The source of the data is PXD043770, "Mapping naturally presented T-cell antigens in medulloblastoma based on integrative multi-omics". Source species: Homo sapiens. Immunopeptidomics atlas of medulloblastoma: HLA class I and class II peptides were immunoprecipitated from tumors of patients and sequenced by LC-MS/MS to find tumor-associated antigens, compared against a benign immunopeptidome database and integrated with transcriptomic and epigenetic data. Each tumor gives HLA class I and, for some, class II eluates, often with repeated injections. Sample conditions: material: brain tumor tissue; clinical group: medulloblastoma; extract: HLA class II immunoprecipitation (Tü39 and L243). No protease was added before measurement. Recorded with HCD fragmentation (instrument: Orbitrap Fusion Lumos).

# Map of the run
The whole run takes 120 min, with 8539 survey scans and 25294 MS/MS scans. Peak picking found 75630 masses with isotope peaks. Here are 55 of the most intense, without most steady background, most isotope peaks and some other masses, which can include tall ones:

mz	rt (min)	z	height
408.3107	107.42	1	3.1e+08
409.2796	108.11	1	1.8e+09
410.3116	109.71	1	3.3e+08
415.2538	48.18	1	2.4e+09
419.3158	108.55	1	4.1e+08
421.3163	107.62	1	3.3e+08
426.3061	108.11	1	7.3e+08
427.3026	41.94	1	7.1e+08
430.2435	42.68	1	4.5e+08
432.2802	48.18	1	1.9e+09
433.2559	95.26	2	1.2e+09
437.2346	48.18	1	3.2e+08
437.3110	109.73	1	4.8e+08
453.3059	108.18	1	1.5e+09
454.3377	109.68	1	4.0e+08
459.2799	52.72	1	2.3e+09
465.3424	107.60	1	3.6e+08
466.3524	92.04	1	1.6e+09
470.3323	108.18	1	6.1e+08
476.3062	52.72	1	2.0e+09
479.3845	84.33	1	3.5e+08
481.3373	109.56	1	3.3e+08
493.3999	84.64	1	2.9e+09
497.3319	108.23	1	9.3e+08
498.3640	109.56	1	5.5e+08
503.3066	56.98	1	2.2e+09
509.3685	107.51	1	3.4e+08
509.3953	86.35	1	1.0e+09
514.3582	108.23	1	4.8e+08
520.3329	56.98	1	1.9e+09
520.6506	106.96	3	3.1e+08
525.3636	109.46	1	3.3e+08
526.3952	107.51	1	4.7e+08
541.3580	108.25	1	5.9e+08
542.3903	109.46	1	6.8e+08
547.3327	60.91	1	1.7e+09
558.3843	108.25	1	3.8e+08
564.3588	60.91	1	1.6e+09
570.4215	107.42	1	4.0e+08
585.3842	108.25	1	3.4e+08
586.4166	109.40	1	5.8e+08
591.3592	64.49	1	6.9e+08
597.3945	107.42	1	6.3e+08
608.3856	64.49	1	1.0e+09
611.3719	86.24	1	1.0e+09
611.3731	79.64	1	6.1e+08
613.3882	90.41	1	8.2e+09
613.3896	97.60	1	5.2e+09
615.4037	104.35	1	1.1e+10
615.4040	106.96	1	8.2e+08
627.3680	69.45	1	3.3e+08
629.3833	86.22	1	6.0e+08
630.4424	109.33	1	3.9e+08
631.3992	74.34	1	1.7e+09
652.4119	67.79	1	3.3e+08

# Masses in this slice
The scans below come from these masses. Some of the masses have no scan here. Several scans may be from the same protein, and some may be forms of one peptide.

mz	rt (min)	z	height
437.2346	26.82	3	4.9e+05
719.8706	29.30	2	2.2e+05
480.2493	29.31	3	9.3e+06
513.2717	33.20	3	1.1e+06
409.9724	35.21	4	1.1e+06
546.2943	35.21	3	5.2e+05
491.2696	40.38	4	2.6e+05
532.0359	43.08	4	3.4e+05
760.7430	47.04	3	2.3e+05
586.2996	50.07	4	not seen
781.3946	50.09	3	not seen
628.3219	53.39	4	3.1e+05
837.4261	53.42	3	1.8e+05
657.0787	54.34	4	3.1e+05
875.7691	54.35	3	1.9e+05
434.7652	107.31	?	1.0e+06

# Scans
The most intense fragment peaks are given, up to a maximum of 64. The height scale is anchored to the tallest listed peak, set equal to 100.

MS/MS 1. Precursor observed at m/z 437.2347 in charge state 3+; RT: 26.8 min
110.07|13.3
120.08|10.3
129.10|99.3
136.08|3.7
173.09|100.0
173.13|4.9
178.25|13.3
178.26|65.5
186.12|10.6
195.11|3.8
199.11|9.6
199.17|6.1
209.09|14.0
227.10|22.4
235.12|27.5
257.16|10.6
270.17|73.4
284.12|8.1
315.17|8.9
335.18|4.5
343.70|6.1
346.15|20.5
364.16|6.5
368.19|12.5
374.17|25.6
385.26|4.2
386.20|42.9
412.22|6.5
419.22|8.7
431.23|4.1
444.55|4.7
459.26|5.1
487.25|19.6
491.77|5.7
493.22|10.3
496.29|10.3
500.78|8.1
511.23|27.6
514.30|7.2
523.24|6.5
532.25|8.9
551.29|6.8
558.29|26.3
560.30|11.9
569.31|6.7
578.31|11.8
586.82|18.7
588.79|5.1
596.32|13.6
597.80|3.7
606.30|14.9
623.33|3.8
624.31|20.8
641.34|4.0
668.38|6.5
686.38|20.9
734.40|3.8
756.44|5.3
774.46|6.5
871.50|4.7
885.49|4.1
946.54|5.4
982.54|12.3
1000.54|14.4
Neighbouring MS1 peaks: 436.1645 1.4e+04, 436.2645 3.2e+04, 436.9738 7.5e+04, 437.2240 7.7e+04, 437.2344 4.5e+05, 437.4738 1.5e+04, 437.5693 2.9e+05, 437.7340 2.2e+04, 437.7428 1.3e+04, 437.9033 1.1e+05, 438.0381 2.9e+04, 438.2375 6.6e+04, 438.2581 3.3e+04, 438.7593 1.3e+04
Proposed peptide: HPEFLKAGKEPG
Conf.: near certain, 99%
Explained peaks: y2+ 173.09, y5+ 487.25, y6+ 558.29, y7+ 686.38, y7++ 343.70, y9+ 946.54, y11++ 586.82, b2+ 235.12, b3+ 364.16, b4+ 511.23, b5+ 624.31, b7++ 412.22, b10++ 569.31, y3-H2O+ 284.12, y7-H2O+ 668.38, y7-NH3++ 335.18, y11-NH3++ 578.31, b3-H2O+ 346.15, b4-H2O+ 493.22, b5-H2O+ 606.30, b6-H2O+ 734.40, b6-NH3++ 368.19, b10-H2O++ 560.30, a5+ 596.32, parent-H2O+++ 431.23, internal GK 186.12, internal PE-CO 199.11, internal PE-H2O 209.09, internal PE 227.10, internal KAG 257.16, internal GKE 315.17, internal PEF 374.17, internal KAGK 385.26, internal AGKE 386.20, Imm-H 110.07, Imm-F 120.08

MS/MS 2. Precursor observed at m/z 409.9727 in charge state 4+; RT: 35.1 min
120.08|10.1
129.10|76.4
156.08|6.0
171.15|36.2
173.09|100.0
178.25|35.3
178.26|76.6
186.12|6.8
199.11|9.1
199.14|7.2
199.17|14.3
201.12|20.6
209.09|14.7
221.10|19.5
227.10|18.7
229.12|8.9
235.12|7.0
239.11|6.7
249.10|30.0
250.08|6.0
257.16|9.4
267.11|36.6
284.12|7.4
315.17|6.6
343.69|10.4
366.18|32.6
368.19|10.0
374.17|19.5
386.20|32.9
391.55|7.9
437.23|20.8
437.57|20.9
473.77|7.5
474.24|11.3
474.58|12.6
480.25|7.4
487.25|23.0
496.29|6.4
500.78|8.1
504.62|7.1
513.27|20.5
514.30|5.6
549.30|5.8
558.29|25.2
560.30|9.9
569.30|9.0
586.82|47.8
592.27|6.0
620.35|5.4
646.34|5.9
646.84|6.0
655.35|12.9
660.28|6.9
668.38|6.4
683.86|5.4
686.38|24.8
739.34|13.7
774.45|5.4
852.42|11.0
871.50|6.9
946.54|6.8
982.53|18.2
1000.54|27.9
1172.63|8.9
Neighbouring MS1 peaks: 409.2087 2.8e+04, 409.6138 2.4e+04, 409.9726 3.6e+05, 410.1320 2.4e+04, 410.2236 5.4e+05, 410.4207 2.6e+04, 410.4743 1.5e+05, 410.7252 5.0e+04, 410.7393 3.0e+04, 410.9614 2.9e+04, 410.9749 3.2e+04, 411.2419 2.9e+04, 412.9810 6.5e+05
Against scan 1, this peptide measures about 327.18 Da heavier. Recurring here: that scan's y2+, y5+, y6+, y7+, y7++, y9+ and y11++.
Proposed peptide: VVEHPEFLKAGKEPG
Conf.: near certain, 99%
Explained peaks: y2+ 173.09, y5+ 487.25, y6+ 558.29, y7+ 686.38, y7++ 343.69, y9+ 946.54, y9++ 473.77, y11+ 1172.63, y11++ 586.82, y11+++ 391.55, y12++ 655.35, y12+++ 437.23, y13+++ 480.25, y14+++ 513.27, b2+ 199.14, b12++ 668.38, y3-H2O+ 284.12, y12-H2O++ 646.34, a2+ 171.15, internal KAG 257.16, internal GKE 315.17, internal VEH 366.18, internal PEF 374.17, internal AGKE 386.20, Imm-F 120.08, y12+++ 13C 437.57, y12-H2O++ 13C 646.84

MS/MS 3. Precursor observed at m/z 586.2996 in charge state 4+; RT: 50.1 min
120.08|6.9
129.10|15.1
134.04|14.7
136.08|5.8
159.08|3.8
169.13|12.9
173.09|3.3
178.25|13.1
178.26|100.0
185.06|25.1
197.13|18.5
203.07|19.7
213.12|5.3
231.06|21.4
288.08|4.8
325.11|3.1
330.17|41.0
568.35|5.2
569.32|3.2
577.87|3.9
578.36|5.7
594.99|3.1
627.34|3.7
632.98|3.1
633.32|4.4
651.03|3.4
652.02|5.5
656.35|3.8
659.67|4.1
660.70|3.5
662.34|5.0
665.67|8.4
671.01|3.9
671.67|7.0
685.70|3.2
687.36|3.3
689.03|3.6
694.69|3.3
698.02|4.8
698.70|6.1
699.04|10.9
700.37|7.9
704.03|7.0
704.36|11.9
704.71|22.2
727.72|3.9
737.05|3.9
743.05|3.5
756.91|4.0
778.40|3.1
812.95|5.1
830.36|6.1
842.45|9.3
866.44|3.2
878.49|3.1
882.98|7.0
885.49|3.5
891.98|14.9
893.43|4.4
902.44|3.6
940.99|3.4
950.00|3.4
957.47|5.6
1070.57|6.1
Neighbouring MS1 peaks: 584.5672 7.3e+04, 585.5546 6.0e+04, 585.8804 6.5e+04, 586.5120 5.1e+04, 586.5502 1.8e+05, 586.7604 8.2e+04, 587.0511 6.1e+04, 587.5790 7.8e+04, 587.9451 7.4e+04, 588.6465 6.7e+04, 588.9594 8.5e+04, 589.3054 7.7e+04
Proposed peptide: DDGTGQKQIWRIEGSNKVPVD
Conf.: near certain, 99%
Explained peaks: y1+ 134.04, y3+ 330.17, y12++ 700.37, y13++ 756.91, y17+++ 652.02, y18+++ 685.70, y19+++ 704.71, y20+++ 743.05, b2+ 231.06, b3+ 288.08, b8+ 830.36, b16++ 893.43, b17++ 957.47, b18+++ 671.67, b19+++ 704.03, b20+++ 737.05, a2+ 203.07, b19+++ 13C 704.36

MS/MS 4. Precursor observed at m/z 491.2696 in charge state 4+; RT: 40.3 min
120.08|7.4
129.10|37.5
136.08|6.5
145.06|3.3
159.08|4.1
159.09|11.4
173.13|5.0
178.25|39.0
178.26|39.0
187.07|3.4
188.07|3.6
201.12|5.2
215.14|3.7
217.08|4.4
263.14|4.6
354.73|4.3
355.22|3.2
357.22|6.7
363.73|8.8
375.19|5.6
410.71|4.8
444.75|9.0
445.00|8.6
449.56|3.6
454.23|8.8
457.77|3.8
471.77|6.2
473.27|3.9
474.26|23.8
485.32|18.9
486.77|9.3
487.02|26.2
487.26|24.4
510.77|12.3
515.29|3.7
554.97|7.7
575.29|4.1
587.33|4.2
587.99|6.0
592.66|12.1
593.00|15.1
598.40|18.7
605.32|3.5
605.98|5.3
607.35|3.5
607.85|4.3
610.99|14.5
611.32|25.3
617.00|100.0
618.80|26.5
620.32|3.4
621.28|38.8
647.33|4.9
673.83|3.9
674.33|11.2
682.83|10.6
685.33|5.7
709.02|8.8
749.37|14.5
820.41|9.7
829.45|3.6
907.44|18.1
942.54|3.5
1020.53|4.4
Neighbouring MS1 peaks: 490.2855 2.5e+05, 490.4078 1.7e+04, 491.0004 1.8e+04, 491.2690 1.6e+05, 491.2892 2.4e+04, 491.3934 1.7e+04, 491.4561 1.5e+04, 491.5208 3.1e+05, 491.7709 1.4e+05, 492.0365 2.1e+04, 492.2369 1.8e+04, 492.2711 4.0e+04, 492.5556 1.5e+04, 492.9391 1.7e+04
Proposed peptide: ISRIKQSELSAKMREW
Conf.: near certain, 99%
Explained peaks: y4+ 621.28, y5+ 749.37, y5++ 375.19, y6+ 820.41, y6++ 410.71, y7+ 907.44, y7++ 454.23, y8+ 1020.53, y8++ 510.77, y9++ 575.29, y10++ 618.80, y11++ 682.83, y14+++ 587.99, y15+++ 617.00, b2+ 201.12, b3+ 357.22, b5+ 598.40, b6++ 363.73, b8+ 942.54, b8++ 471.77, b11++ 607.35, y11-H2O++ 673.83, y11-NH3++ 674.33, b6-H2O++ 354.73, b6-NH3++ 355.22, a2+ 173.13, parent-H2O++++ 486.77, parent-NH3++++ 487.02, internal SA 159.08, internal SE 217.08, internal SRIK 485.32, Imm-W 159.09, parent-NH3++++ 13C 487.26, b11++ 13C 607.85

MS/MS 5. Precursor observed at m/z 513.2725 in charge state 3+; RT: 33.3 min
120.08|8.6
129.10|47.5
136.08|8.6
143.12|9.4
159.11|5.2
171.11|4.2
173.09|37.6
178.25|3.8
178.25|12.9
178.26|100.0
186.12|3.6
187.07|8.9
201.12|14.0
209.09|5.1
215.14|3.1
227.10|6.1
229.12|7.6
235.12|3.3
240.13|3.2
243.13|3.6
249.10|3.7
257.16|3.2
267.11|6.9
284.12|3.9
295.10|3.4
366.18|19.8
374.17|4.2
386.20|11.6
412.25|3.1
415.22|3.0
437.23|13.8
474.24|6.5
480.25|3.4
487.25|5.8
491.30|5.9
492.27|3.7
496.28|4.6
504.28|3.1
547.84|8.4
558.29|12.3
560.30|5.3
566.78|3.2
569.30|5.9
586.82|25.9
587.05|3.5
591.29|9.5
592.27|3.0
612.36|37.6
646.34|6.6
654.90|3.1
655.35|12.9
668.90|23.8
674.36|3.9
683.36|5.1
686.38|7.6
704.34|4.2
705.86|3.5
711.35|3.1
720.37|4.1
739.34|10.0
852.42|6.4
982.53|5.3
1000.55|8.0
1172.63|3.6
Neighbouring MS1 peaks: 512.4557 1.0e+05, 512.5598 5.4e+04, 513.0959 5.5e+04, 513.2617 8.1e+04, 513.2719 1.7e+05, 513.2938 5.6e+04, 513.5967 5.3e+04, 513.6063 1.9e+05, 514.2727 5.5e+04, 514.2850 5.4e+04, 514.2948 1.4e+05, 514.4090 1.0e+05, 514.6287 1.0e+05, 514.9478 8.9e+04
Compared with scan 2, the neutral mass is about 99.07 Da lighter. Recurring here: scan 2's y5+, y6+, y7+, y11+, y11++, y12++, y12+++ and y13+++.
Proposed peptide: VEHPEFLKAGKEPG
Conf.: near certain, 99%
Explained peaks: y2+ 173.09, y5+ 487.25, y6+ 558.29, y7+ 686.38, y11+ 1172.63, y11++ 586.82, y12++ 655.35, y12+++ 437.23, y13+++ 480.25, b2+ 229.12, b3+ 366.18, b5+ 592.27, b6+ 739.34, b7+ 852.42, b12++ 683.36, y3-H2O+ 284.12, y12-H2O++ 646.34, y13-NH3++ 711.35, b12-H2O++ 674.36, a2+ 201.12, internal KAG 257.16, internal PEF 374.17, internal AGKE 386.20, Imm-F 120.08

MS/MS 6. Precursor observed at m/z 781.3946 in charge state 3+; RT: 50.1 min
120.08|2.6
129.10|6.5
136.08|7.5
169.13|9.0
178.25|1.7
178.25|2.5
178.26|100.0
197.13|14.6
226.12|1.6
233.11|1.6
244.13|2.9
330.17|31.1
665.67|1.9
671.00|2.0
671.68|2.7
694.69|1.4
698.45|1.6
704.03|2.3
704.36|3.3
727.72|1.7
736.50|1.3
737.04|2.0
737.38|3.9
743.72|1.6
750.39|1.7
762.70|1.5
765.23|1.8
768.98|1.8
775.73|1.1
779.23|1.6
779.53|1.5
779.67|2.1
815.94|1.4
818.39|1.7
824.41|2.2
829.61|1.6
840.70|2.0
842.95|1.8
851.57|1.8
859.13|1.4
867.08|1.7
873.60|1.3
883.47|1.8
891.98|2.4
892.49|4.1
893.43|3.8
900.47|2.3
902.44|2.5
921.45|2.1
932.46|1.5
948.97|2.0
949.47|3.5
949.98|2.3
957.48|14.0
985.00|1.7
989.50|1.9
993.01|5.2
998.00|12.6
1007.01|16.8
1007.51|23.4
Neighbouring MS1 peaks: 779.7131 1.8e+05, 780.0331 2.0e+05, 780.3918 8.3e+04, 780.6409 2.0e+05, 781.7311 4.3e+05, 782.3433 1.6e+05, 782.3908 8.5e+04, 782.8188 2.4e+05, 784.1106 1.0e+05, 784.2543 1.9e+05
Same neutral mass as scan 3, at another charge and at about the same time. The peaks in common include that scan's b16++, b17++ and y3+.
Proposed peptide: DDGTGQKQIWRIEGSNKVPVD
Conf.: toss-up, 60%
Explained peaks: y2+ 233.11, y3+ 330.17, b16++ 893.43, b17++ 957.48, b18++ 1007.01, b18-H2O++ 998.00, b18++ 13C 1007.51

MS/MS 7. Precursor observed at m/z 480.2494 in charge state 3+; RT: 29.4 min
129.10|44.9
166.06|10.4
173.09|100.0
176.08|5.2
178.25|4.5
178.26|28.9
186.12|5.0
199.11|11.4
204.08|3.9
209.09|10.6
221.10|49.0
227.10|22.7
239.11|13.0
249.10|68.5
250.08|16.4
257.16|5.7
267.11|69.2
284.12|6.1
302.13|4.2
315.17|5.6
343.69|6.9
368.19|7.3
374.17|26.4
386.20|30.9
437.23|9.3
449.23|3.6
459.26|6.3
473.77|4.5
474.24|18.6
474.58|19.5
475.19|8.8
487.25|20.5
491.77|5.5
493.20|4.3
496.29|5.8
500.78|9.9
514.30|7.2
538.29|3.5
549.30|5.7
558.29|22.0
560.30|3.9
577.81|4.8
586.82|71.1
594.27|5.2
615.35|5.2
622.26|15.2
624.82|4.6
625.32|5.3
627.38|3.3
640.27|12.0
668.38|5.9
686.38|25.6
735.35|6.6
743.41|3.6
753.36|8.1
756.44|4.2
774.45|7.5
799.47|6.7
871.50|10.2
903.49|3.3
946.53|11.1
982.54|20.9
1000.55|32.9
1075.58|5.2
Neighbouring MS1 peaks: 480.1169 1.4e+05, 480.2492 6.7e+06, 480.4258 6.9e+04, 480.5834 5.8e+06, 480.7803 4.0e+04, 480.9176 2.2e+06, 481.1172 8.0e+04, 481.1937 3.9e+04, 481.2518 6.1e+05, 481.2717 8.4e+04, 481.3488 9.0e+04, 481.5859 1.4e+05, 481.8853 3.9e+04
Compared with scan 5, the neutral mass is about 99.07 Da lighter. Recurring here: that scan's y2+, y5+, y6+, y7+, y11++ and y12+++. Shifted by that mass: that scan's b3+ to 267.11 (b2+ here), b5+ to 493.20 (b4+ here), b6+ to 640.27 (b5+ here), b7+ to 753.36 (b6+ here).
Proposed peptide: EHPEFLKAGKEPG
Conf.: near certain, 99%
Explained peaks: y2+ 173.09, y3+ 302.13, y5+ 487.25, y6+ 558.29, y7+ 686.38, y7++ 343.69, y8+ 799.47, y9+ 946.53, y9++ 473.77, y10+ 1075.58, y10++ 538.29, y11++ 586.82, y12+++ 437.23, b2+ 267.11, b4+ 493.20, b5+ 640.27, b6+ 753.36, y3-H2O+ 284.12, y7-H2O+ 668.38, y11-H2O++ 577.81, b2-H2O+ 249.10, b4-H2O+ 475.19, b5-H2O+ 622.26, b6-H2O+ 735.35, b10-H2O++ 560.30, b11-H2O++ 624.82, a2+ 239.11, parent-H2O+++ 474.24, internal GK 186.12, internal PE-CO 199.11, internal PE-H2O 209.09, internal PE 227.10, internal KAG 257.16, internal GKE 315.17, internal PEF 374.17, internal AGKE 386.20, internal PEFLK 615.35, parent-H2O+++ 13C 474.58, b11-H2O++ 13C 625.32

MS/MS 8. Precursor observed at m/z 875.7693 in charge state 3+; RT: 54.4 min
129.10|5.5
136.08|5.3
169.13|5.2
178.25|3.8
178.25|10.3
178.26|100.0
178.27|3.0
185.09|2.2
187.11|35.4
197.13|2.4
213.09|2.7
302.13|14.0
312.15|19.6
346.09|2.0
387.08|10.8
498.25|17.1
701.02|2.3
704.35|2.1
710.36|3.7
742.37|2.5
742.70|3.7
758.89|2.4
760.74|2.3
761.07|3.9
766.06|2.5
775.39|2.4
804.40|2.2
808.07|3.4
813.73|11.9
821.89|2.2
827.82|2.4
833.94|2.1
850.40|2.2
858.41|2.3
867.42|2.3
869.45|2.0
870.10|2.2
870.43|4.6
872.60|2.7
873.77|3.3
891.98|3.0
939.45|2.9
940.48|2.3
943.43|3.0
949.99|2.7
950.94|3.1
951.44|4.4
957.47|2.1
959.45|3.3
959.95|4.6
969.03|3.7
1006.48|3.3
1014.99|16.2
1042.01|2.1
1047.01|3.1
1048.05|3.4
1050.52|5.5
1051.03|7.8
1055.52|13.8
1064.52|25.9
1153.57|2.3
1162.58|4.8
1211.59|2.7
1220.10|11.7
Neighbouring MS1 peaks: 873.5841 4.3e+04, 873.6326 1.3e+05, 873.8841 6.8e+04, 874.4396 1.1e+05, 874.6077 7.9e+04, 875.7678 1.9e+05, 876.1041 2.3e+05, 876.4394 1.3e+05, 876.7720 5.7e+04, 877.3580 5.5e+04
Proposed peptide: DDDGTGQKQIWRIEGSNKVPVDPA
Conf.: very likely, 90%
Explained peaks: y2+ 187.11, y3+ 302.13, y5+ 498.25, y17++ 969.03, y21+++ 760.74, b3+ 346.09, b14++ 821.89, b15++ 850.40, b17++ 950.94, b18++ 1014.99, b19++ 1064.52, b21++ 1162.58, b22++ 1220.10, b18-NH3++ 1006.48, b19-H2O++ 1055.52, b21-H2O++ 1153.57, b22-NH3++ 1211.59, internal PVD 312.15, y21+++ 13C 761.07, b17++ 13C 951.44

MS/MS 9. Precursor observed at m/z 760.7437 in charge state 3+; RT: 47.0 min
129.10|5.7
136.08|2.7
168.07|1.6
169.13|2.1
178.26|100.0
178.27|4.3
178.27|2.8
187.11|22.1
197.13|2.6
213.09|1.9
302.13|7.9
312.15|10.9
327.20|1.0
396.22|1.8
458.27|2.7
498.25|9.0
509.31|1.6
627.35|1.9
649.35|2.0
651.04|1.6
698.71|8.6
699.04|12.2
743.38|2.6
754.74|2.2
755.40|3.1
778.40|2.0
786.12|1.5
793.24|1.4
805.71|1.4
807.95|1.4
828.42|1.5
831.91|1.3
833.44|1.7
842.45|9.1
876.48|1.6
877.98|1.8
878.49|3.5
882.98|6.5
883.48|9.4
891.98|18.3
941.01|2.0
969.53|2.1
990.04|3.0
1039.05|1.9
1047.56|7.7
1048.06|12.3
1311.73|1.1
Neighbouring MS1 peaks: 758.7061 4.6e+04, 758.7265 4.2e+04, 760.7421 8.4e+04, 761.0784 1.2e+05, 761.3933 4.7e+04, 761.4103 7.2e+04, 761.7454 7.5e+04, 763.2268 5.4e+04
Compared with scan 8, this peptide measures about 345.08 Da lighter. Recurring here: scan 8's y2+, y3+ and y5+. Moved by the same mass, divided by the ion's charge: that scan's b14++ to 649.35 (b11++ here), b17++ to 778.40 (b14++ here), b18++ to 842.45 (b15++ here), b19++ to 891.98 (b16++ here), b21++ to 990.04 (b18++ here).
Proposed peptide: GTGQKQIWRIEGSNKVPVDPA
Conf.: very likely, 90%
Explained peaks: y2+ 187.11, y3+ 302.13, y5+ 498.25, b11++ 649.35, b14++ 778.40, b15++ 842.45, b16++ 891.98, b18++ 990.04, b19++ 1047.56, b15-H2O++ 833.44, b16-H2O++ 882.98, b19-NH3++ 1039.05, parent-H2O+++ 754.74, internal PVD 312.15, b16-H2O++ 13C 883.48, b19++ 13C 1048.06

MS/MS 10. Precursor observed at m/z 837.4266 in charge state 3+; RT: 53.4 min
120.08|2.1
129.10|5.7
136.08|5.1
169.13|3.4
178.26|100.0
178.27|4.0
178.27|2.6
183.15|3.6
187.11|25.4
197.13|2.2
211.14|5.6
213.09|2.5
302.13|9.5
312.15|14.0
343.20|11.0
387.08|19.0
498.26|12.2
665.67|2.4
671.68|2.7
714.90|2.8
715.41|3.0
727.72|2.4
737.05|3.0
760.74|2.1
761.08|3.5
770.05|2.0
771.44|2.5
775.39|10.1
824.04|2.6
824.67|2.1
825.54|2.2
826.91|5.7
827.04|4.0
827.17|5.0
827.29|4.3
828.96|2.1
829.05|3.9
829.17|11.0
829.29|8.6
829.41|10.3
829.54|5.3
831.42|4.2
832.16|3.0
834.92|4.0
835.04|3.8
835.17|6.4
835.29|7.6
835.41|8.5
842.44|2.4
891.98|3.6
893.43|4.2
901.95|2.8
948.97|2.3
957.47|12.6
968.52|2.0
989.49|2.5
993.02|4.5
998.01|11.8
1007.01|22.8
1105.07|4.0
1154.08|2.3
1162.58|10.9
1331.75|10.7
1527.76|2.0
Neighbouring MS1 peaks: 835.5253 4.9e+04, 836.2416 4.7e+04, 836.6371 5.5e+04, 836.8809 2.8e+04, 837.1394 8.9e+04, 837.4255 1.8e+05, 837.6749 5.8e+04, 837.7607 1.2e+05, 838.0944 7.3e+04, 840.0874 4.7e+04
Relative to scan 8, the neutral mass is about 115.03 Da lighter. The peaks in common include that scan's y2+, y3+, y5+ and y21+++. Shifted by that mass, divided by the ion's charge: scan 8's b17++ to 893.43 (b16++ here), b18++ to 957.47 (b17++ here), b19++ to 1007.01 (b18++ here), b21++ to 1105.07 (b20++ here), b22++ to 1162.58 (b21++ here).
Proposed peptide: DDGTGQKQIWRIEGSNKVPVDPA
Conf.: very likely, 90%
Explained peaks: y2+ 187.11, y3+ 302.13, y5+ 498.26, y21+++ 760.74, b13+ 1527.76, b16++ 893.43, b17++ 957.47, b18++ 1007.01, b20++ 1105.07, b21++ 1162.58, b17-NH3++ 948.97, b18-H2O++ 998.01, b21-NH3++ 1154.08, parent-H2O+++ 831.42, internal PVD 312.15, y21+++ 13C 761.08

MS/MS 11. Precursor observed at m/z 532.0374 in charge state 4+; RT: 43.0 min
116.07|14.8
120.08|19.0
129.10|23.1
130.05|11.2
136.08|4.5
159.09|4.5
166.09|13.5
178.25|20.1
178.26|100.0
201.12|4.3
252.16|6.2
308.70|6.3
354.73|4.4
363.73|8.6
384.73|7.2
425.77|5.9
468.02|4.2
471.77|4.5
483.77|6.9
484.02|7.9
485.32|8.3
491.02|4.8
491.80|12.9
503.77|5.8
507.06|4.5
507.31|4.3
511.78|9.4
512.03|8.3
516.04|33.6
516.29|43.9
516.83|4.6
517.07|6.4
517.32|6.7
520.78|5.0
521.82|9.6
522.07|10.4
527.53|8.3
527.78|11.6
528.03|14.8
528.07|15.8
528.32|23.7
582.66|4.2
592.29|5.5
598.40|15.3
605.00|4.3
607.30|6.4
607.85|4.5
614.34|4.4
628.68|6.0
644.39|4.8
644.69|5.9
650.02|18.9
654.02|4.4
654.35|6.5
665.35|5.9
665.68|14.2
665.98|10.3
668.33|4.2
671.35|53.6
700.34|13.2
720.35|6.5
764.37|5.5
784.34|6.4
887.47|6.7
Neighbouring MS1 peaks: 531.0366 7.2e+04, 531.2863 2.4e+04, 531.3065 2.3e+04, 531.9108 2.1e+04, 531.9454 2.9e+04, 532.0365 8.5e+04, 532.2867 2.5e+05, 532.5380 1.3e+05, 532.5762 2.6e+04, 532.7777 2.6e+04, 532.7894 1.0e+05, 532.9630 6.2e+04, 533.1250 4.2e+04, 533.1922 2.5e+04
Relative to scan 4, this peptide measures about 163.07 Da heavier. Recurring here: scan 4's b2+, b5+, b6++ and b8++. Shifted by that mass, divided by the ion's charge: scan 4's y4+ to 784.34 (y5+ here), y8++ to 592.29 (y9++ here), y10++ to 700.34 (y11++ here), y11++ to 764.37 (y12++ here), y15+++ to 671.35 (y16+++ here).
Proposed peptide: ISRIKQSELSAKM[Oxidation]REWF
Conf.: near certain, 98%
Explained peaks: y1+ 166.09, y5+ 784.34, y9++ 592.29, y11++ 700.34, y12++ 764.37, y16+++ 671.35, y16++++ 503.77, b2+ 201.12, b5+ 598.40, b6++ 363.73, b8++ 471.77, b9++ 528.32, b15++ 887.47, b16+++ 654.02, y5-CH4SO+ 720.35, y11-CH4SO++ 668.33, b6-H2O++ 354.73, parent-CH4SO++++ 516.04, parent-H2O++++ 527.53, parent-NH3++++ 527.78, internal SRIK 485.32, Imm-F 120.08, Imm-W 159.09, parent-CH4SO++++ 13C 516.29, parent-NH3++++ 13C 528.03, b16+++ 13C 654.35

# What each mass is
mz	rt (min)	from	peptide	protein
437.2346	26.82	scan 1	HPEFLKAGKEPG	GSN
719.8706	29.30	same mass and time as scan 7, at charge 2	EHPEFLKAGKEPG	GSN
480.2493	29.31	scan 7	EHPEFLKAGKEPG	GSN
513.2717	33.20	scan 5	VEHPEFLKAGKEPG	GSN
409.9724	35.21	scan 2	VVEHPEFLKAGKEPG	GSN
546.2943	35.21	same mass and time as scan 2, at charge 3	VVEHPEFLKAGKEPG	GSN
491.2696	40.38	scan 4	ISRIKQSELSAKMREW	APOC1
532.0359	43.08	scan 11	ISRIKQSELSAKM[Oxidation]REWF	APOC1
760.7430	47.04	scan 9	GTGQKQIWRIEGSNKVPVDPA	GSN
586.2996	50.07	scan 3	DDGTGQKQIWRIEGSNKVPVD	GSN
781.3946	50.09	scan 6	DDGTGQKQIWRIEGSNKVPVD (uncertain)	GSN, if the peptide is right
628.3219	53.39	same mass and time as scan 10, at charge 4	DDGTGQKQIWRIEGSNKVPVDPA	GSN
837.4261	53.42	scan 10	DDGTGQKQIWRIEGSNKVPVDPA	GSN
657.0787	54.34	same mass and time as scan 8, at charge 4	DDDGTGQKQIWRIEGSNKVPVDPA	GSN
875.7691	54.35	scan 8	DDDGTGQKQIWRIEGSNKVPVDPA	GSN
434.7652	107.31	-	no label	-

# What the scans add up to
- Scans 1, 2, 3, 5, 7, 8, 9 and 10: 8 peptides of Gelsolin (GSN, P06396). These scans cover residues 53-67 and 440-463 of its 782 residues. Scan 6 may belong here too.
- Scans 4 and 11: 2 peptides of Apolipoprotein C-I (APOC1, P02654). These scans cover residues 52-68 of its 83 residues.